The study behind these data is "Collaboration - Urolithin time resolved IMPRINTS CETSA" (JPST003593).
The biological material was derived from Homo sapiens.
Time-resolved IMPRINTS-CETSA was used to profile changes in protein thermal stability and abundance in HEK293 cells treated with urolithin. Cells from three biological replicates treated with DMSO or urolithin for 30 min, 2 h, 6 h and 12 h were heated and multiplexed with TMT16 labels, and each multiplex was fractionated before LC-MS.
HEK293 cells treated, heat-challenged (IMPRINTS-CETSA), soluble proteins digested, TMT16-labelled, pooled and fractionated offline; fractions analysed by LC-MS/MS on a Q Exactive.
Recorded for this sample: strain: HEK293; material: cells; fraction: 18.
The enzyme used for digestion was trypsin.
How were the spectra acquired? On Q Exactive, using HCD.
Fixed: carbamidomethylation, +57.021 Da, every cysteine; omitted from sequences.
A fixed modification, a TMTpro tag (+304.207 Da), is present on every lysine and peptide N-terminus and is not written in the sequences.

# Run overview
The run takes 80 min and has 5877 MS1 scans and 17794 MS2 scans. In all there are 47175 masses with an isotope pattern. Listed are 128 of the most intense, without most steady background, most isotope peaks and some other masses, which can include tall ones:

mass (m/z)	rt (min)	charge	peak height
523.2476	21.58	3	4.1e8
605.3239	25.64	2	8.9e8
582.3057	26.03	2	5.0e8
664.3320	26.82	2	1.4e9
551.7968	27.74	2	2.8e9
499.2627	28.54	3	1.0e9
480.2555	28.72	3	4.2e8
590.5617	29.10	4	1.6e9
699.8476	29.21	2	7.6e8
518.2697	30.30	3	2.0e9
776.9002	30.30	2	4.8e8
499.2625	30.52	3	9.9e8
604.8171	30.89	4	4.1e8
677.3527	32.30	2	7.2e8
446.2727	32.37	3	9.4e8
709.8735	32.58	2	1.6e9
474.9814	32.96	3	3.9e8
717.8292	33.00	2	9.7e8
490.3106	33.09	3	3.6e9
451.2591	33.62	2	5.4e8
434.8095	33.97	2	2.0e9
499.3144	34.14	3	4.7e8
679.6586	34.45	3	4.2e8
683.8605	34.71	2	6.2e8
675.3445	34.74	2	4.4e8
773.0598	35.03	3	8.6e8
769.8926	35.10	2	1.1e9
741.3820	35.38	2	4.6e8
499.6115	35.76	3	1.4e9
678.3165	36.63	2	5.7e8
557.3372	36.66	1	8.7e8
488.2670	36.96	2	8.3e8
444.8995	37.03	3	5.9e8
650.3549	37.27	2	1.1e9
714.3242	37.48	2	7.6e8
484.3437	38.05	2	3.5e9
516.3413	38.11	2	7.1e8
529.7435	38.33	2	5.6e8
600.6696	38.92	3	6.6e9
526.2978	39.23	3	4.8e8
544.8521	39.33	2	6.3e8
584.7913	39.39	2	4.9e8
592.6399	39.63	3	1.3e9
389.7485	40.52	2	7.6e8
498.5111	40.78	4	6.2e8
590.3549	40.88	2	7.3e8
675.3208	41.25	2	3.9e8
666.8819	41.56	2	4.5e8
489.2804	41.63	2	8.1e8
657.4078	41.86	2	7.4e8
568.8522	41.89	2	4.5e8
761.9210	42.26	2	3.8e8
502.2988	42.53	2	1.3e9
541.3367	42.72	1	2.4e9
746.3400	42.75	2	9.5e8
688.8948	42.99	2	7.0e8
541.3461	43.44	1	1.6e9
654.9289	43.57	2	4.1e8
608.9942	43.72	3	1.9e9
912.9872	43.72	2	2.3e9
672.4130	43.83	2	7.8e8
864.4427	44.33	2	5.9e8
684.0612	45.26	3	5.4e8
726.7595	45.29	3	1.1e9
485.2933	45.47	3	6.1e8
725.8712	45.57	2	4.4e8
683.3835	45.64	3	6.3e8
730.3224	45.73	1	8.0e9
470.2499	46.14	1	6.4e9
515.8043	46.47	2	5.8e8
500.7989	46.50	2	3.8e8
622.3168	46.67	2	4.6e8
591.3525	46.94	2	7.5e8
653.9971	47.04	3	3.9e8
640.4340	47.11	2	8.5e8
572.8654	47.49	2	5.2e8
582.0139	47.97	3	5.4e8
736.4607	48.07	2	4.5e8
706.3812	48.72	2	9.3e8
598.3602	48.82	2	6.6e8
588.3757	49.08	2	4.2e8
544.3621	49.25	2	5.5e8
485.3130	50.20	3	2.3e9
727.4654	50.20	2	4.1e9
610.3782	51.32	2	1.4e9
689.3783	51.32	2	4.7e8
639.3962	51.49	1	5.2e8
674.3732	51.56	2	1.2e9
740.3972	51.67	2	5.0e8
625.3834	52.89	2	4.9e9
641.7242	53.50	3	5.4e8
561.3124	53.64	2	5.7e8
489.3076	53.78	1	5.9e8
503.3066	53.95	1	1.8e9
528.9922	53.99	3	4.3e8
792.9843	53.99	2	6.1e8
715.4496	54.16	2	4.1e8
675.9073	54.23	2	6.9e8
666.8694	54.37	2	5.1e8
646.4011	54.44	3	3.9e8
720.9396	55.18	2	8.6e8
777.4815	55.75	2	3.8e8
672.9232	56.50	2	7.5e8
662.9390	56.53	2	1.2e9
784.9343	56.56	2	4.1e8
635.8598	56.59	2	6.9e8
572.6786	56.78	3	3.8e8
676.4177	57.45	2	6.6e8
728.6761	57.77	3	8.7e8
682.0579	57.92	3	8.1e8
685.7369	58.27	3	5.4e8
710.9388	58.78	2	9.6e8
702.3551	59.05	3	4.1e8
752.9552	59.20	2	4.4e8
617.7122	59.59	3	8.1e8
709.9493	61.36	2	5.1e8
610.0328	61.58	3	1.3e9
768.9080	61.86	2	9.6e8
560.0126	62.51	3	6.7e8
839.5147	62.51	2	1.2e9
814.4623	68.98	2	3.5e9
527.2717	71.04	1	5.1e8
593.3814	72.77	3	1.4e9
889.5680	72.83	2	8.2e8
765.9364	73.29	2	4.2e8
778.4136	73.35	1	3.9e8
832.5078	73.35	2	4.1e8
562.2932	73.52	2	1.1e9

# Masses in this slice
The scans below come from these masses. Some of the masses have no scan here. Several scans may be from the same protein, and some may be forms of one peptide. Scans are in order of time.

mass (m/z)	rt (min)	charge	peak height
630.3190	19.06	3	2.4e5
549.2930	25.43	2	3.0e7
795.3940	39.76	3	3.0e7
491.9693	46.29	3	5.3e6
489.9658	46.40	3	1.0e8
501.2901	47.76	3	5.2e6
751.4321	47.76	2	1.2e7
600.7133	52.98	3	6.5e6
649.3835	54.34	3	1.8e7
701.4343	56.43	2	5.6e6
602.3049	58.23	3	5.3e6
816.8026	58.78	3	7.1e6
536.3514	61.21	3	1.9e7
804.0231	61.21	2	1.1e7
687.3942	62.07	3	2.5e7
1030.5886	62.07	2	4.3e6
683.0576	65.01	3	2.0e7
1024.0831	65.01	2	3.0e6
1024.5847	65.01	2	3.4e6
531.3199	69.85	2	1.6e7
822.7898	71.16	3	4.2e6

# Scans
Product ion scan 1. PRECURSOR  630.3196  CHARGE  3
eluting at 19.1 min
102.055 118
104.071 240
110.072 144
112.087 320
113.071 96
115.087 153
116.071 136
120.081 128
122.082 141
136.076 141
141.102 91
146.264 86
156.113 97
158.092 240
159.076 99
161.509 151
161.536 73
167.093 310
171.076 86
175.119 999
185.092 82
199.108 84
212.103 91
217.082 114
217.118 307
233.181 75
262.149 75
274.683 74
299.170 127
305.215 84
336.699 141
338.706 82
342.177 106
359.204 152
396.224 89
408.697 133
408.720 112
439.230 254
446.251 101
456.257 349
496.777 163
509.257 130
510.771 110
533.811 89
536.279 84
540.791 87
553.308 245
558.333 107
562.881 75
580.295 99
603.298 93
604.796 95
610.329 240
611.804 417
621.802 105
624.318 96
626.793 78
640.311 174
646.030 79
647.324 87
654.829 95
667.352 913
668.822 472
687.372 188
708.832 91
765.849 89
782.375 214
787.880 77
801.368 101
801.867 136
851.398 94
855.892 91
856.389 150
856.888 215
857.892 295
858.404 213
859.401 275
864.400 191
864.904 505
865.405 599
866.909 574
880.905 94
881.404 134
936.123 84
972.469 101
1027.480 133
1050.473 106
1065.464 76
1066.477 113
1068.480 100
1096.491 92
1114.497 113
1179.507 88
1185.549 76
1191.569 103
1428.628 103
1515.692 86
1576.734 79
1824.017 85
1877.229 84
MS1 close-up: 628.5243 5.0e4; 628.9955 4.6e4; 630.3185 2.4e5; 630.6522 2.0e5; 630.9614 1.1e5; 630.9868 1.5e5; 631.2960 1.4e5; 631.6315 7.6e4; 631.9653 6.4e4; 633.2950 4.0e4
Candidate: RGGEASGTSDGGPPPSR
P(correct): 0.99
Peak identities: 102.055 (imm. E); 112.087 (imm. R-NH3); 158.092 (y1-NH3); 175.119 (y1); 212.103 (int GGP); 262.149 (y2); 305.215 (cleaved tag); 342.177 (y3-NH3); 359.204 (y3); 439.230 (y4-NH3); 456.257 (y4); 510.771 (b8++); 536.279 (y5-NH3); 553.308 (y5); 558.333 (b3-NH3); 610.329 (y6); 611.804 (b10++); 624.318 (precursor-H2O+++); 640.311 (b11++); 667.352 (y7); 668.822 (b12++); 687.372 (b4-NH3); 708.832 (b13-NH3++); 782.375 (y8); 851.398 (y9-H2O); 1027.480 (y11); 1096.491 (y12-H2O); 1114.497 (y12); 1185.549 (y13); 1428.628 (y16)

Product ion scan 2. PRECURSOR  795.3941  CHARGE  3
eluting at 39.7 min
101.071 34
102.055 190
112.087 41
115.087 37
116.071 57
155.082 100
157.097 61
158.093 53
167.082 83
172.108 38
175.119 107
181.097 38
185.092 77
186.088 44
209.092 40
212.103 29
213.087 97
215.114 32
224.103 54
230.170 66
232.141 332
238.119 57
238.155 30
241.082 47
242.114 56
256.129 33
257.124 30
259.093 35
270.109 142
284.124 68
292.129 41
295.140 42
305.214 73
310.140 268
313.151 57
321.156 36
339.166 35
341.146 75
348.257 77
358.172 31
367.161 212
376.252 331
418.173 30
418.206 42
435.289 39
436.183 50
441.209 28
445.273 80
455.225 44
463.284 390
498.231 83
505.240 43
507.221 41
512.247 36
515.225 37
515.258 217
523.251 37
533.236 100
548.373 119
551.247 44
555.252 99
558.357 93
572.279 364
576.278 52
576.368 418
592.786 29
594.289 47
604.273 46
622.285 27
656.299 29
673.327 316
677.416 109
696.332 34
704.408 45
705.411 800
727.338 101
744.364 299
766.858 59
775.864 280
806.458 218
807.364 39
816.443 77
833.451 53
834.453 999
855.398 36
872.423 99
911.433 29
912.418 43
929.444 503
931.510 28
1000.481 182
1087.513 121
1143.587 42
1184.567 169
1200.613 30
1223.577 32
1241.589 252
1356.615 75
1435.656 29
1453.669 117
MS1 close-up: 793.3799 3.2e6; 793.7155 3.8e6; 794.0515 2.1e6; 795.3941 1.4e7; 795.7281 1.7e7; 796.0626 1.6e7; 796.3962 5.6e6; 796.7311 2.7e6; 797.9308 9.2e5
Candidate: ASLEEPPDGPSAGQATGPGEGR
P(correct): 0.99
Peak identities: 101.071 (imm. Q); 102.055 (imm. E); 112.087 (imm. R-NH3); 155.082 (int GP); 157.097 (int PS-CO); 158.093 (y1-NH3); 167.082 (int PS-H2O); 175.119 (y1); 181.097 (y3++); 185.092 (int PS); 186.088 (int GQ); 212.103 (int GPG); 213.087 (int PD); 215.114 (y2-NH3); 224.103 (int GPS-H2O); 232.141 (y2); 238.119 (int PSA-H2O); 241.082 (int EE-H2O); 242.114 (int GPS); 256.129 (int PSA); 257.124 (int AGQ); 259.093 (int EE); 270.109 (int PDG); 284.124 (int PGE); 305.214 (cleaved tag); 310.140 (int PPD); 313.151 (int GPSA); 341.146 (int GPGE); 348.257 (a1); 358.172 (int GQAT); 367.161 (int PPDG); 376.252 (b1); 418.206 (y4); 435.289 (a2); 441.209 (int PSAGQ); 445.273 (b2-H2O); 463.284 (b2); 498.231 (y5-NH3); 512.247 (int PSAGQA); 515.258 (y5); 548.373 (a3); 551.247 (int PPDGPS); 555.252 (y6-NH3); 558.357 (b3-H2O); 572.279 (y6); 576.368 (b3); 592.786 (y13++); 656.299 (y7-NH3); 673.327 (y7); 677.416 (a4); 705.411 (b4); 727.338 (y16++); 744.364 (y8); 766.858 (y17-H2O++); 775.864 (y17++); 806.458 (a5); 816.443 (b5-H2O); 834.453 (b5); 855.398 (y9-NH3); 872.423 (y9); 911.433 (y10-H2O); 912.418 (y10-NH3); 929.444 (y10); 931.510 (b6); 1000.481 (y11); 1087.513 (y12); 1143.587 (b8); 1184.567 (y13); 1200.613 (b9); 1223.577 (y14-H2O); 1241.589 (y14); 1356.615 (y15); 1435.656 (y16-H2O); 1453.669 (y16)

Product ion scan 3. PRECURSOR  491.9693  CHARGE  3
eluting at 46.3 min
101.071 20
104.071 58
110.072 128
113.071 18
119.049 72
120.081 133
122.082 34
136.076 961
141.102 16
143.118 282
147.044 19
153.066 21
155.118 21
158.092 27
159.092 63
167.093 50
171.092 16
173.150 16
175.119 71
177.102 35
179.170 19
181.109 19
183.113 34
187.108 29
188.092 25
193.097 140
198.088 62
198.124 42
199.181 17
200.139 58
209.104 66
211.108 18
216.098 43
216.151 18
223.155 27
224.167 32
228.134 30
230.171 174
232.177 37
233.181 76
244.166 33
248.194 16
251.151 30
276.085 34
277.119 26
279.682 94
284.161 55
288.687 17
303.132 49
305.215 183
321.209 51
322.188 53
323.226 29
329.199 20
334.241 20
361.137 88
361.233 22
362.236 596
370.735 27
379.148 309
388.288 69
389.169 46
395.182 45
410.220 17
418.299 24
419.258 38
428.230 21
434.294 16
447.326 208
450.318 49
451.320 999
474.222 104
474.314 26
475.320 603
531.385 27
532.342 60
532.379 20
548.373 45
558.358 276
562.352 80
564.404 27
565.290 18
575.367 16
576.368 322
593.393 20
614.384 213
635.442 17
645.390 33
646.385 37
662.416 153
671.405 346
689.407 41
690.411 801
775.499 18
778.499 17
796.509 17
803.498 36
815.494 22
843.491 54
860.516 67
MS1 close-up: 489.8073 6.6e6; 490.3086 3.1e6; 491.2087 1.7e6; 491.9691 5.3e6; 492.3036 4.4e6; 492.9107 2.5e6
Candidate: GITNLGYK
P(correct): 0.99
Peak identities: 136.076 (imm. Y); 198.088 (int TN-H2O); 200.139 (int NL-CO); 216.098 (int TN); 228.134 (int NL); 305.215 (cleaved tag); 334.241 (a1); 362.236 (b1); 434.294 (y1-NH3); 447.326 (a2); 451.320 (y1); 475.320 (b2); 548.373 (a3); 558.358 (b3-H2O); 576.368 (b3); 614.384 (y2); 662.416 (a4); 671.405 (y3); 690.411 (b4); 775.499 (a5); 803.498 (b5); 843.491 (b6-NH3); 860.516 (b6)

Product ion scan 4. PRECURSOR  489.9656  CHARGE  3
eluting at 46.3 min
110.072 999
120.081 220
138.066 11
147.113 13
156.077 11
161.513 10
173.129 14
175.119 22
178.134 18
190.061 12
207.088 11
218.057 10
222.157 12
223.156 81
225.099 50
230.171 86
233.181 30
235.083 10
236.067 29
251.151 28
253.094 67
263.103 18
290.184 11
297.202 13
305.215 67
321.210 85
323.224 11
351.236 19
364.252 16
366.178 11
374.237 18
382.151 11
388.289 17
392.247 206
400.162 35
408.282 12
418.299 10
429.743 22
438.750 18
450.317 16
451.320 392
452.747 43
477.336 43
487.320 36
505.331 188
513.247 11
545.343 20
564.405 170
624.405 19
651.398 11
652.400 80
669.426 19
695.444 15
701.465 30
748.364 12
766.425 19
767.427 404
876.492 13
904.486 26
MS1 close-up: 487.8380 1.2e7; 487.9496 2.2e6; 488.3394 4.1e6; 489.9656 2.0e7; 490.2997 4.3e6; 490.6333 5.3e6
Candidate: SIFDHIK
P(correct): 0.99
Peak identities: 110.072 (imm. H); 120.081 (imm. F); 223.156 (int HI-CO); 225.099 (int DH-CO); 251.151 (int HI); 253.094 (int DH); 263.103 (int FD); 305.215 (cleaved tag); 351.236 (y3++); 364.252 (a1); 366.178 (int DHI); 392.247 (b1); 400.162 (int FDH); 451.320 (y1); 452.747 (b5++); 477.336 (a2); 487.320 (b2-H2O); 505.331 (b2); 513.247 (int IFDH); 564.405 (y2); 624.405 (a3); 652.400 (b3); 701.465 (y3); 767.427 (b4); 876.492 (a5); 904.486 (b5)

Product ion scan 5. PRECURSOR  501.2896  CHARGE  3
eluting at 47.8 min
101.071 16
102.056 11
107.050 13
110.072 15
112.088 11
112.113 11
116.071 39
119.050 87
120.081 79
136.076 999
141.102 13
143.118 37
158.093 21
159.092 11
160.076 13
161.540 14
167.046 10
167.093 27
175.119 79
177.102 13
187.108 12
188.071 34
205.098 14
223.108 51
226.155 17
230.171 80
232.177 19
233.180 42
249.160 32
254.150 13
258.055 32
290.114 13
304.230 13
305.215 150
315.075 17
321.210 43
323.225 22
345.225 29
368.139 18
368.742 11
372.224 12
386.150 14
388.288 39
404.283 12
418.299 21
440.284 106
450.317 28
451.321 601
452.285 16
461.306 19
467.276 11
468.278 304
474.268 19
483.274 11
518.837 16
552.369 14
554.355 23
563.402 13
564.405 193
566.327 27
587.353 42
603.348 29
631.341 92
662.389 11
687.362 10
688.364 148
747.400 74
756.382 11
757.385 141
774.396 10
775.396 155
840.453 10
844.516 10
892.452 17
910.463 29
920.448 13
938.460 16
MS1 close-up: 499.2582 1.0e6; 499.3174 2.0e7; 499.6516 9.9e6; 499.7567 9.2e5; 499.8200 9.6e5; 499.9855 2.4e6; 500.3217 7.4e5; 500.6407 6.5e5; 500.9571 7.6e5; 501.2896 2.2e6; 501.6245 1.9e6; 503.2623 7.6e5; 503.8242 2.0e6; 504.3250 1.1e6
Candidate: YYGSYLK
P(correct): 0.99
Peak identities: 136.076 (imm. Y); 305.215 (cleaved tag); 440.284 (a1); 451.321 (y1); 468.278 (b1); 564.405 (y2); 603.348 (a2); 631.341 (b2); 688.364 (b3); 747.400 (a4); 757.385 (b4-H2O); 775.396 (b4); 910.463 (a5); 920.448 (b5-H2O); 938.460 (b5)

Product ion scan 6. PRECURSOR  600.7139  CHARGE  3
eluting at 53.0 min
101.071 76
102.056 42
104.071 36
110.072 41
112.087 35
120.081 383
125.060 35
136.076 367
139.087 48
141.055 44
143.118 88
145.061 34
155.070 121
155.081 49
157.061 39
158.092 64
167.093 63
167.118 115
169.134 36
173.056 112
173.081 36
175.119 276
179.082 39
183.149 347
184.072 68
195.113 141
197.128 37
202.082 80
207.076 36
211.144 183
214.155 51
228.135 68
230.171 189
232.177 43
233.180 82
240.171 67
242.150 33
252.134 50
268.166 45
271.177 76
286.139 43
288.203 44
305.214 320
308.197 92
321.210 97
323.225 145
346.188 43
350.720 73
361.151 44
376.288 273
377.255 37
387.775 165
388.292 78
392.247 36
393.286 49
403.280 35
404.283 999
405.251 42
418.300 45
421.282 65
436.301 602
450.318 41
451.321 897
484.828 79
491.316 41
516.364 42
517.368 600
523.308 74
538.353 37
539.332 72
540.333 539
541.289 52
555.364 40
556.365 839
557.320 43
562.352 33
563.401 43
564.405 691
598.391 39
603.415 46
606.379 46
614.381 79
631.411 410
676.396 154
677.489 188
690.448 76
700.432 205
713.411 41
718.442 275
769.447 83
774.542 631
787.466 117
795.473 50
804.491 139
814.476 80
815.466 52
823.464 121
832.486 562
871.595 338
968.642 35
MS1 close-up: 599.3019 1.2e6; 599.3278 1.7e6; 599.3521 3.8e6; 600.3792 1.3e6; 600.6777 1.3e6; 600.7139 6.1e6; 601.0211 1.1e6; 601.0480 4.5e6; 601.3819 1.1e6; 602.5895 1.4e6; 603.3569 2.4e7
Candidate: VLNSNPPPIIK
P(correct): 0.99
Peak identities: 167.118 (int PP-CO); 183.149 (int PI-CO); 184.072 (int NS-H2O); 195.113 (int PP); 202.082 (int NS); 211.144 (int PI); 228.135 (int LN); 305.214 (cleaved tag); 308.197 (int PPI); 376.288 (a1); 387.775 (y4++); 404.283 (b1); 405.251 (int PPPI); 421.282 (int PPII); 436.301 (y5++); 451.321 (y1); 484.828 (y6++); 517.368 (b2); 564.405 (y2); 603.415 (a3); 614.381 (b3-NH3); 631.411 (b3); 677.489 (y3); 690.448 (a4); 700.432 (b4-H2O); 718.442 (b4); 774.542 (y4); 804.491 (a5); 814.476 (b5-H2O); 815.466 (b5-NH3); 832.486 (b5); 871.595 (y5); 968.642 (y6)

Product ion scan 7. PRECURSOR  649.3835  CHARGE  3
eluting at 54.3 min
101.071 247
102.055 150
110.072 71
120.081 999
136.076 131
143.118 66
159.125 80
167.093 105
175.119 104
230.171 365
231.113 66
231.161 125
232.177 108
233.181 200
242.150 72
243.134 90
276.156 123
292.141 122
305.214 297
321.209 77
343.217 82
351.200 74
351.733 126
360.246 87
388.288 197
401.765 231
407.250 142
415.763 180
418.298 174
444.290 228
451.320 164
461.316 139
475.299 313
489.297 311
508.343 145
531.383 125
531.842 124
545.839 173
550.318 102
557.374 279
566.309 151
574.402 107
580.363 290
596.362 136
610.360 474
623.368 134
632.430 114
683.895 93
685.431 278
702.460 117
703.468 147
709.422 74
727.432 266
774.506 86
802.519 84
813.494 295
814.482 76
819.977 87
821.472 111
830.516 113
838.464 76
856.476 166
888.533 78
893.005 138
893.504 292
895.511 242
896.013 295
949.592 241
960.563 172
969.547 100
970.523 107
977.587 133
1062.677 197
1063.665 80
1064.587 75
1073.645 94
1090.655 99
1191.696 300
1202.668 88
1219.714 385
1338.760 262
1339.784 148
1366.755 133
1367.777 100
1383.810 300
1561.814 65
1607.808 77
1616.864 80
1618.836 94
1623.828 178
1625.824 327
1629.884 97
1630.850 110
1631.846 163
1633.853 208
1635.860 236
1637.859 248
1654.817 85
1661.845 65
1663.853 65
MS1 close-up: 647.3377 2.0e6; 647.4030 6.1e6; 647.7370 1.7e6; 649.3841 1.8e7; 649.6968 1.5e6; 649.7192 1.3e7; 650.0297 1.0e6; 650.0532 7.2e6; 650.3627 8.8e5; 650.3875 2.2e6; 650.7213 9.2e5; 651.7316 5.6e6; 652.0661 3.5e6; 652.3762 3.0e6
Candidate: RLQQFLEFKE
P(correct): 0.99
Peak identities: 101.071 (imm. Q); 102.055 (imm. E); 120.081 (imm. F); 231.161 (b1++); 305.214 (cleaved tag); 343.217 (b3-NH3++); 351.733 (b3++); 407.250 (b4-NH3++); 415.763 (b4++); 461.316 (b1); 489.297 (b5++); 545.839 (b6++); 557.374 (b2-NH3); 574.402 (b2); 580.363 (y2); 610.360 (b7++); 683.895 (b8++); 685.431 (b3-NH3); 702.460 (b3); 709.422 (y3-H2O); 727.432 (y3); 802.519 (a4); 813.494 (b4-NH3); 830.516 (b4); 838.464 (y4-H2O); 856.476 (y4); 949.592 (a5); 960.563 (b5-NH3); 977.587 (b5); 1073.645 (b6-NH3); 1219.714 (b7)

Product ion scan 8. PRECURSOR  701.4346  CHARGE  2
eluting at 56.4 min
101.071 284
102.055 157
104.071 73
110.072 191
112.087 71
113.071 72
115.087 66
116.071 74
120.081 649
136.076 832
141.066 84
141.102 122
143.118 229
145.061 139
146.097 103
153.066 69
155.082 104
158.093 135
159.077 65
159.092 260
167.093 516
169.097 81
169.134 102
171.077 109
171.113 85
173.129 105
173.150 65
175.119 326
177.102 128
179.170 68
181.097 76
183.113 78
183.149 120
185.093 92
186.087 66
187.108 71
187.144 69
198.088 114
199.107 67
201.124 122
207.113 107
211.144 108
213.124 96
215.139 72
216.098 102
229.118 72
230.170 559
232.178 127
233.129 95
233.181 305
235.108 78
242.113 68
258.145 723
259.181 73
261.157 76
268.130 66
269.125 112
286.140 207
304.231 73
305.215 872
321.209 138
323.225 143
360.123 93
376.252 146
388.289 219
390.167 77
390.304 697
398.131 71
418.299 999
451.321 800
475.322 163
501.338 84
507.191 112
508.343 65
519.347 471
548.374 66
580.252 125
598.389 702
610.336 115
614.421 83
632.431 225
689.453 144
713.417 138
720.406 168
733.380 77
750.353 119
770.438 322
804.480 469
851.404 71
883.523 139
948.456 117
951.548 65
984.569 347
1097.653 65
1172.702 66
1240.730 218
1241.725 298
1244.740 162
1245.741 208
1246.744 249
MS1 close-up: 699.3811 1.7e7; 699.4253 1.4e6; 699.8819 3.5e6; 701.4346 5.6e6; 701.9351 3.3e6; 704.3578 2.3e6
Candidate: ITLGDFK
P(correct): 0.99
Peak identities: 120.081 (imm. F); 286.140 (int LGD); 305.215 (cleaved tag); 390.304 (a1); 418.299 (b1); 451.321 (y1); 501.338 (b2-H2O); 519.347 (b2); 598.389 (y2); 614.421 (b3-H2O); 632.431 (b3); 689.453 (b4); 713.417 (y3); 770.438 (y4); 804.480 (b5); 883.523 (y5); 951.548 (b6); 984.569 (y6)

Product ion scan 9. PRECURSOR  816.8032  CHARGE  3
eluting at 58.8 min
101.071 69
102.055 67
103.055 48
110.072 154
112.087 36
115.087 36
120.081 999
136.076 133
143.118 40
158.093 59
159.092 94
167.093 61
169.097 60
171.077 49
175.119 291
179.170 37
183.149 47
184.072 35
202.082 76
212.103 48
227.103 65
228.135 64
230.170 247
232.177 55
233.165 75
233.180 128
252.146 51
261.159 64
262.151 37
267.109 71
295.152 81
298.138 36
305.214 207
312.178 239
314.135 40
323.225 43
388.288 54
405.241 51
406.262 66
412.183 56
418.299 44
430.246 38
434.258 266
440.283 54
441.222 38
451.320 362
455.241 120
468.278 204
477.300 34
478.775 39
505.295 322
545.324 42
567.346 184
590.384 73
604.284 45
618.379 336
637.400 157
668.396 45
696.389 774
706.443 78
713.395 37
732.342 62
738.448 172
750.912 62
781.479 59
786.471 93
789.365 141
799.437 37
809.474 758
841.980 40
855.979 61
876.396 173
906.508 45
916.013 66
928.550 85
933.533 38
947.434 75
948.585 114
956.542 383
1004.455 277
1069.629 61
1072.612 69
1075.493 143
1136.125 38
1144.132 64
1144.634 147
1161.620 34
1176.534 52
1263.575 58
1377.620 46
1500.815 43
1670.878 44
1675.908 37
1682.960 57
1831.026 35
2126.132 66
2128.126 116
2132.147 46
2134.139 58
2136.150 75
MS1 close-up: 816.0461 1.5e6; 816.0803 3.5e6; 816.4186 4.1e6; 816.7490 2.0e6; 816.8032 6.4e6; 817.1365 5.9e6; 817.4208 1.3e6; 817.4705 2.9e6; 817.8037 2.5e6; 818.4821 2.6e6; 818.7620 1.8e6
Candidate: EALPAFRPEANPLTWK
P(correct): 0.99
Peak identities: 102.055 (imm. E); 112.087 (imm. R-NH3); 120.081 (imm. F); 159.092 (imm. W); 298.138 (int PEA); 305.214 (cleaved tag); 406.262 (a1); 412.183 (int PEAN); 434.258 (b1); 451.320 (y1); 477.300 (a2); 505.295 (b2); 545.324 (b7++); 590.384 (a3); 618.379 (b3); 637.400 (y2); 738.448 (y3); 750.912 (b11++); 786.471 (b5); 799.437 (b12++); 855.979 (b13++); 906.508 (b14++); 916.013 (y13++); 933.533 (b6); 948.585 (y5); 1072.612 (b7-NH3); 1500.815 (b11); 1831.026 (y13)
Apparently also in the isolation window: YVELFLNSTAGASGGAYEHR (3+, m/z 816.08): 175.119 (y1); 312.178 (y2); 441.222 (y3); 567.346 (b2); 604.284 (y4); 696.389 (b3); 732.342 (y6); 789.365 (y7); 809.474 (b4); 876.396 (y8); 947.434 (y9); 956.542 (b5); 1004.455 (y10); 1069.629 (b6); 1075.493 (y11); 1176.534 (y12); 1263.575 (y13); 1377.620 (y14)

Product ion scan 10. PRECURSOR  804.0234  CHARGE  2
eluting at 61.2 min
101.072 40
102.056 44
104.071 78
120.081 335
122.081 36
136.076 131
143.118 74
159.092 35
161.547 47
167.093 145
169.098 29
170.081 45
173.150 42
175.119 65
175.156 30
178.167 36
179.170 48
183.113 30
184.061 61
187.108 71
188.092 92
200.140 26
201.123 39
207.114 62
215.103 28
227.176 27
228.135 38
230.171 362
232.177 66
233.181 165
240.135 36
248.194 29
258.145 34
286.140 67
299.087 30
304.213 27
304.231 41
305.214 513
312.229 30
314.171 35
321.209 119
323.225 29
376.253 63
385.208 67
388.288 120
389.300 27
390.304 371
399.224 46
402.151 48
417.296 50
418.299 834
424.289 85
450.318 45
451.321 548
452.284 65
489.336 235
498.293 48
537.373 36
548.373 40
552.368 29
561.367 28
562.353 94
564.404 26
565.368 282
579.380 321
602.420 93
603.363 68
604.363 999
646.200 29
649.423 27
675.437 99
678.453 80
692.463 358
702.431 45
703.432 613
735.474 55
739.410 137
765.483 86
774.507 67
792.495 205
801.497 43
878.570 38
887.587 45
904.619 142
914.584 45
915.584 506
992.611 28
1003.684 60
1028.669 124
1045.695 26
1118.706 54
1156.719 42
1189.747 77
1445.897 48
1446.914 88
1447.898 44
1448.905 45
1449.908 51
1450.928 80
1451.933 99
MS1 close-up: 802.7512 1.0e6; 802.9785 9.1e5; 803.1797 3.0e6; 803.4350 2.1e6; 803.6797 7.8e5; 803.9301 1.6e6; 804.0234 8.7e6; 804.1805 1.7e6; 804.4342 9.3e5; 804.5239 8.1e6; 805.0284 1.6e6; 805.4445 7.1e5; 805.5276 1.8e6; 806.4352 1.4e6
Candidate: IADVVLLQK
P(correct): 0.99
Peak identities: 101.072 (imm. Q); 187.108 (int DV-CO); 215.103 (int DV); 227.176 (int LL); 286.140 (int ADV); 305.214 (cleaved tag); 312.229 (int VVL); 314.171 (int DVV); 385.208 (int ADVV); 390.304 (a1); 418.299 (b1); 451.321 (y1); 489.336 (b2); 561.367 (y2-H2O); 562.353 (y2-NH3); 579.380 (y2); 604.363 (b3); 675.437 (y3-NH3); 692.463 (y3); 703.432 (b4); 887.587 (y5-NH3); 904.619 (y5); 915.584 (b6); 1003.684 (y6); 1028.669 (b7); 1118.706 (y7); 1156.719 (b8); 1189.747 (y8)

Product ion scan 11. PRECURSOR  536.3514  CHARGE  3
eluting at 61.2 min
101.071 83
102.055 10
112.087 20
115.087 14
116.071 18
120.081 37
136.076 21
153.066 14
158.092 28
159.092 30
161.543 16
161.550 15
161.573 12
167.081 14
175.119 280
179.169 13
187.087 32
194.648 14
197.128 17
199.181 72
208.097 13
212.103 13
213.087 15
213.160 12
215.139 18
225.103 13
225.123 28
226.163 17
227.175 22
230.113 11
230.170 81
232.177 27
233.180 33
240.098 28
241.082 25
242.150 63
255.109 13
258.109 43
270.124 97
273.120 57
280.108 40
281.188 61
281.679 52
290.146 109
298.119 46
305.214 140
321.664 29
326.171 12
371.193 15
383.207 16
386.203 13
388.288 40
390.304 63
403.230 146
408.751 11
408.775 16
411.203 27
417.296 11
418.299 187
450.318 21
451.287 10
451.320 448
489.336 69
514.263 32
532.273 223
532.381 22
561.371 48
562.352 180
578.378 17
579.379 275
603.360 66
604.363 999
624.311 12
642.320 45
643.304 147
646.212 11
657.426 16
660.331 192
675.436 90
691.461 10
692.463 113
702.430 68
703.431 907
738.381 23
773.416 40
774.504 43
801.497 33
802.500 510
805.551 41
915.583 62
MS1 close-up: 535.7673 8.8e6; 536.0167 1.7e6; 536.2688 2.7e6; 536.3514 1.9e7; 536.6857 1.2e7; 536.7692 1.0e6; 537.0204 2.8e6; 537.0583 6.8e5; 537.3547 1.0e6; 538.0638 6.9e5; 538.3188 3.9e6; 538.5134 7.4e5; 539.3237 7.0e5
Same neutral mass as scan 10, in a different charge state and at about the same time. Shared peaks include scan 10's b1, b2, b3, b4, b6, y1, y2 and y3.
Candidate: IADVVLLQK
P(correct): 0.99
Peak identities: 101.071 (imm. Q); 199.181 (int LL-CO); 213.160 (int VL); 226.163 (y1++); 227.175 (int LL); 242.150 (int LQ); 281.679 (y2-NH3++); 305.214 (cleaved tag); 390.304 (a1); 418.299 (b1); 451.320 (y1); 489.336 (b2); 561.371 (y2-H2O); 562.352 (y2-NH3); 579.379 (y2); 604.363 (b3); 675.436 (y3-NH3); 692.463 (y3); 703.431 (b4); 774.504 (a5); 802.500 (b5); 805.551 (y4); 915.583 (b6)

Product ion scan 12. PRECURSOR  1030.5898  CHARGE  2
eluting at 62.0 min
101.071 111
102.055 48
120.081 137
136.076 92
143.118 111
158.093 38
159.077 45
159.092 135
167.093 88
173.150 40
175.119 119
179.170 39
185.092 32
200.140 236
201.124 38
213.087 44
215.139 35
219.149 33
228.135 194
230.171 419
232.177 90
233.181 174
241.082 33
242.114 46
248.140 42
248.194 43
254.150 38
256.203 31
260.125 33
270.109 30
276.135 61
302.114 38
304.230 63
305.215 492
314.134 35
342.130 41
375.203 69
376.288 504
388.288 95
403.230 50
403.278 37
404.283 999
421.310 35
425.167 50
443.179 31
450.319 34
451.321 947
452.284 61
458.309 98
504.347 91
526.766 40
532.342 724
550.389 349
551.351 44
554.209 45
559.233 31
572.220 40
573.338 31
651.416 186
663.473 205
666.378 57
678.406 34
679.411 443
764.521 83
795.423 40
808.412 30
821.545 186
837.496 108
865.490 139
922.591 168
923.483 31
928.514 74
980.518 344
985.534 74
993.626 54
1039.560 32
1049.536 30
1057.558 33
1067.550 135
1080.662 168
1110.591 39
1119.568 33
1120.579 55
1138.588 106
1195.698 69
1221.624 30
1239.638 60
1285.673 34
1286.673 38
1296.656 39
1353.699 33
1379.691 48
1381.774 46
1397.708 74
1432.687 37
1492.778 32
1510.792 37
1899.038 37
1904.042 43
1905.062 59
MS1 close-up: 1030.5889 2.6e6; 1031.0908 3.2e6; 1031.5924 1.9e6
Candidate: VQFWDSATGTLVK
P(correct): 0.99
Peak identities: 101.071 (imm. Q); 120.081 (imm. F); 159.077 (int SA); 159.092 (imm. W); 215.139 (int TL); 242.114 (int SAT-H2O); 248.140 (int QF-CO); 260.125 (int SAT); 276.135 (int QF); 302.114 (int WD); 305.215 (cleaved tag); 376.288 (a1); 404.283 (b1); 451.321 (y1); 504.347 (a2); 532.342 (b2); 550.389 (y2); 651.416 (a3); 663.473 (y3); 679.411 (b3); 764.521 (y4); 821.545 (y5); 837.496 (a4); 865.490 (b4); 922.591 (y6); 980.518 (b5); 993.626 (y7); 1039.560 (a6); 1049.536 (b6-H2O); 1067.550 (b6); 1080.662 (y8); 1110.591 (a7); 1120.579 (b7-H2O); 1138.588 (b7); 1195.698 (y9); 1221.624 (b8-H2O); 1239.638 (b8); 1296.656 (b9); 1379.691 (b10-H2O); 1381.774 (y10); 1397.708 (b10); 1492.778 (b11-H2O); 1510.792 (b11)

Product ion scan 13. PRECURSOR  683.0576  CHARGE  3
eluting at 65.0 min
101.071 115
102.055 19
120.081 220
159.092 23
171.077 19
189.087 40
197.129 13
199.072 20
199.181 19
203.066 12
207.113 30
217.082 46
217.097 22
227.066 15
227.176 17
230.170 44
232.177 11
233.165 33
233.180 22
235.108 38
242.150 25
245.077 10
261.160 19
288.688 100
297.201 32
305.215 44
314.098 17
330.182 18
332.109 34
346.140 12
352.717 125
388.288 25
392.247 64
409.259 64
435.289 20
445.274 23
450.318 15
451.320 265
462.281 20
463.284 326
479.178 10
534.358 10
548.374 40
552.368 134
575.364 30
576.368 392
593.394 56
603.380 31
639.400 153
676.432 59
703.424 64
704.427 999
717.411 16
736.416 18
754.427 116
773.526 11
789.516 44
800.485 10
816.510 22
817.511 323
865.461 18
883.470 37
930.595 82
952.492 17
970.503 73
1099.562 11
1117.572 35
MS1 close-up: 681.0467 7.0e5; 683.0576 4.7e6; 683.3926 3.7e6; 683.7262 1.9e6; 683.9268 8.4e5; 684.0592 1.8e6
Candidate: SALQILFSEDSTK
P(correct): 0.99
Peak identities: 101.071 (imm. Q); 102.055 (imm. E); 120.081 (imm. F); 171.077 (int ST-H2O); 189.087 (int ST); 199.072 (int SE-H2O); 199.181 (int IL-CO); 203.066 (int DS); 207.113 (int FS-CO); 217.082 (int SE); 217.097 (int FS-H2O); 227.066 (int ED-H2O); 227.176 (int IL); 233.165 (int LF-CO); 235.108 (int FS); 242.150 (int LQ); 245.077 (int ED); 261.160 (int LF); 305.215 (cleaved tag); 314.098 (int SED-H2O); 332.109 (int SED); 392.247 (b1); 435.289 (a2); 445.274 (b2-H2O); 451.320 (y1); 463.284 (b2); 479.178 (int FSED); 534.358 (y2-H2O); 548.374 (a3); 552.368 (y2); 576.368 (b3); 639.400 (y3); 676.432 (a4); 704.427 (b4); 736.416 (y4-H2O); 754.427 (y4); 789.516 (a5); 800.485 (b5-NH3); 817.511 (b5); 865.461 (y5-H2O); 883.470 (y5); 930.595 (b6); 952.492 (y6-H2O); 970.503 (y6); 1099.562 (y7-H2O); 1117.572 (y7)

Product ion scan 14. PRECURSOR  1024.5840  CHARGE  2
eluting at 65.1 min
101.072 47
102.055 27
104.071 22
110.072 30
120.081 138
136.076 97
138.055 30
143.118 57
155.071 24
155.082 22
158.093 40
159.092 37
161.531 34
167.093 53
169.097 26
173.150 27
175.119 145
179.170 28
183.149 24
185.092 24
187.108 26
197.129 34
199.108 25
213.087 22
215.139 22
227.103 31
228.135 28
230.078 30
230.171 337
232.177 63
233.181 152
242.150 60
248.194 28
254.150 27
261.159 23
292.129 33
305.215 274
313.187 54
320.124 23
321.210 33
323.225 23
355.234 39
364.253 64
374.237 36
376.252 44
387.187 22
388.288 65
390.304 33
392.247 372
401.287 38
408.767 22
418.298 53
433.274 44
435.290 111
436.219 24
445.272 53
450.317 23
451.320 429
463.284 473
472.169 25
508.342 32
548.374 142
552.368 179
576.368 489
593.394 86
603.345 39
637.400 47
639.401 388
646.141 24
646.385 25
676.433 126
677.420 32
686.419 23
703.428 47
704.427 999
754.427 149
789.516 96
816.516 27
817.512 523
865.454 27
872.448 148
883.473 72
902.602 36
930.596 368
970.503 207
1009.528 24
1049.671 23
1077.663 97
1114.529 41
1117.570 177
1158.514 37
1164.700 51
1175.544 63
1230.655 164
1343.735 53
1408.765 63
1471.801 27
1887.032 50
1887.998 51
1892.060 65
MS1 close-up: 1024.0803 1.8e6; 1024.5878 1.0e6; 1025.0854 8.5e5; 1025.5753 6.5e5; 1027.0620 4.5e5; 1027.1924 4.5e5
Candidate: SALQILFSEDSTK selected as M+1
P(correct): 0.99
Peak identities: 101.072 (imm. Q); 102.055 (imm. E); 120.081 (imm. F); 242.150 (int LQ); 261.159 (int LF); 305.215 (cleaved tag); 313.187 (int ALQ); 355.234 (int LQI); 364.253 (a1); 392.247 (b1); 435.290 (a2); 445.272 (b2-H2O); 451.320 (y1); 463.284 (b2); 548.374 (a3); 552.368 (y2); 576.368 (b3); 639.401 (y3); 676.433 (a4); 686.419 (b4-H2O); 704.427 (b4); 754.427 (y4); 789.516 (a5); 817.512 (b5); 865.454 (y5-H2O); 883.473 (y5); 902.602 (a6); 930.596 (b6); 970.503 (y6); 1049.671 (a7); 1077.663 (b7); 1117.570 (y7); 1164.700 (b8); 1230.655 (y8); 1343.735 (y9); 1408.765 (b10); 1471.801 (y10)

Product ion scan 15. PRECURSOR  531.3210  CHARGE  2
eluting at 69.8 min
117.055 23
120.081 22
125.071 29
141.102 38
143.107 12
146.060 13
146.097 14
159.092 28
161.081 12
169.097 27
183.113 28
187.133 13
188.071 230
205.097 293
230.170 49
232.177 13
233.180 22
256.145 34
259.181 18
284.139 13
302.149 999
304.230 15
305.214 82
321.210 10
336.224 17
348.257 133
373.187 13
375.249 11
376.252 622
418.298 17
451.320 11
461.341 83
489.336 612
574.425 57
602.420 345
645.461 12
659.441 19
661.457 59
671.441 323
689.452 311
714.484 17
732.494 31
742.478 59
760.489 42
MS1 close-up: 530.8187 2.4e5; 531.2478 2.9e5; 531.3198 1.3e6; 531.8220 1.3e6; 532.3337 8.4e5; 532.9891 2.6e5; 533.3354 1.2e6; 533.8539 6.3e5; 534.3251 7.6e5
Candidate: ALLSAPW
P(correct): 0.99
Peak identities: 141.102 (int AP-CO); 159.092 (imm. W); 169.097 (int AP); 205.097 (y1); 284.139 (y2-H2O); 302.149 (y2); 305.214 (cleaved tag); 348.257 (a1); 373.187 (y3); 376.252 (b1); 461.341 (a2); 489.336 (b2); 574.425 (a3); 602.420 (b3); 661.457 (a4); 671.441 (b4-H2O); 689.452 (b4); 732.494 (a5); 742.478 (b5-H2O); 760.489 (b5)

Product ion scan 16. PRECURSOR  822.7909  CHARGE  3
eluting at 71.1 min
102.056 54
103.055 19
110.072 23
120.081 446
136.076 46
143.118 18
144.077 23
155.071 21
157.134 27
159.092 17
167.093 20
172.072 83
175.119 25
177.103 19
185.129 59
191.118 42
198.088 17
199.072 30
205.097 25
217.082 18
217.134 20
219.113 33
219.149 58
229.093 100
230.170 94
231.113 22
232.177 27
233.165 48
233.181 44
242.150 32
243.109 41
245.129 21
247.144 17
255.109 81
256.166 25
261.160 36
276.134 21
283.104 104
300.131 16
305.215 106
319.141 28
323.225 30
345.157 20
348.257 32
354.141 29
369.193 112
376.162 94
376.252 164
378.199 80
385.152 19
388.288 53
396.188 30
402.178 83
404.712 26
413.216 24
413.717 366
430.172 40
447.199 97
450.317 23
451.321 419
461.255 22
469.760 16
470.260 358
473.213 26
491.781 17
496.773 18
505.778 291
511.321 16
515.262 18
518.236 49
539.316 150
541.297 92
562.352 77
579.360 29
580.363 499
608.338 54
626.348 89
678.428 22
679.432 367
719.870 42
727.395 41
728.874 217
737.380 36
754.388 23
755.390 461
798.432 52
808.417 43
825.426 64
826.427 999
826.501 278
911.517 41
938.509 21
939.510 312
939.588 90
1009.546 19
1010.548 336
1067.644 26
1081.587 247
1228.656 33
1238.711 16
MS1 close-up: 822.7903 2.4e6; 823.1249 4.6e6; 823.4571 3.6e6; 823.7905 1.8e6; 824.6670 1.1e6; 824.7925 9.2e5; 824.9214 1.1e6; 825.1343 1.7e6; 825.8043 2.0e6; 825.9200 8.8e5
Candidate: AYSEALAAFGNGALFVEK
P(correct): 0.99
Peak identities: 102.056 (imm. E); 120.081 (imm. F); 136.076 (imm. Y); 144.077 (int GN-CO); 157.134 (int AL-CO); 172.072 (int GN); 177.103 (int FG-CO); 185.129 (int AL); 191.118 (int AF-CO); 199.072 (int SE-H2O); 205.097 (int FG); 217.082 (int SE); 219.113 (int AF); 219.149 (int FV-CO); 229.093 (int GNG); 233.165 (int LF-CO); 242.150 (int GAL); 243.109 (int NGA); 247.144 (int FV); 256.166 (int ALA); 261.160 (int LF); 276.134 (int AFG); 300.131 (int GNGA); 305.215 (cleaved tag); 319.141 (int FGN); 348.257 (a1); 376.162 (int FGNG); 376.252 (b1); 451.321 (y1); 511.321 (a2); 539.316 (b2); 562.352 (y2-H2O); 580.363 (y2); 608.338 (b3-H2O); 626.348 (b3); 679.432 (y3); 727.395 (a4); 737.380 (b4-H2O); 755.390 (b4); 798.432 (a5); 808.417 (b5-H2O); 826.427 (b5); 826.501 (y4); 911.517 (a6); 939.510 (b6); 939.588 (y5); 1010.548 (b7); 1067.644 (y7); 1081.587 (b8); 1228.656 (b9); 1238.711 (y9)

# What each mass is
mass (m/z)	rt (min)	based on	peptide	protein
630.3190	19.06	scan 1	RGGEASGTSDGGPPPSR	DVL2
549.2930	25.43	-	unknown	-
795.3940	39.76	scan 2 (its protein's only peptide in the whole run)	ASLEEPPDGPSAGQATGPGEGR	PTDSS2 (rests on one peptide)
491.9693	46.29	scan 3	GITNLGYK	AASS
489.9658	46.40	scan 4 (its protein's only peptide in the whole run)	SIFDHIK	BCLAF1 (rests on one peptide)
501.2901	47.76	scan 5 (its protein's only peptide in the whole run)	YYGSYLK	STK24 (or a close relative) (rests on one peptide)
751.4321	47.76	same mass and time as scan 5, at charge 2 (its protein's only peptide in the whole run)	YYGSYLK	STK24 (or a close relative) (rests on one peptide)
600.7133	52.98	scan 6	VLNSNPPPIIK	NDC1
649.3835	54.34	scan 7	RLQQFLEFKE	NDC1
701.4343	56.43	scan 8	ITLGDFK	DVL2
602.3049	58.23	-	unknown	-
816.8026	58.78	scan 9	EALPAFRPEANPLTWK	AASS
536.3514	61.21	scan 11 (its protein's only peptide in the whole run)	IADVVLLQK	ITPR3 (rests on one peptide)
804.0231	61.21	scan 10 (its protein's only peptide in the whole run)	IADVVLLQK	ITPR3 (rests on one peptide)
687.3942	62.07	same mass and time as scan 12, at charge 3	VQFWDSATGTLVK	UTP4
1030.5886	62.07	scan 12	VQFWDSATGTLVK	UTP4
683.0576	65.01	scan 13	SALQILFSEDSTK	UTP4
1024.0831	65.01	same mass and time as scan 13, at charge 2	SALQILFSEDSTK	UTP4
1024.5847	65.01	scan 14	SALQILFSEDSTK selected as M+1	UTP4
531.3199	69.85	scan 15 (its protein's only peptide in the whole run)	ALLSAPW	HEXA (rests on one peptide)
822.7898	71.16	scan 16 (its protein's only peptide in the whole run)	AYSEALAAFGNGALFVEK	PC (rests on one peptide)

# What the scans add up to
- Scans 1 and 8: 2 peptides of Segment polarity protein dishevelled homolog DVL-2 (DVL2, O14641). These scans cover residues 38-44 and 633-649 of its 736 residues.
- Scans 3 and 9: 2 peptides of Alpha-aminoadipic semialdehyde synthase, mitochondrial (AASS, Q9UDR5). These scans cover residues 49-56 and 746-761 of its 926 residues.
- Scans 6 and 7: 2 peptides of Nucleoporin NDC1 (NDC1, Q9BTX1). These scans cover residues 318-328 and 665-674 of its 674 residues.
- Scans 12, 13 and 14: 2 peptides of U3 small nucleolar RNA-associated protein 4 homolog (UTP4, Q969X6). These scans cover residues 218-230 and 439-451 of its 686 residues.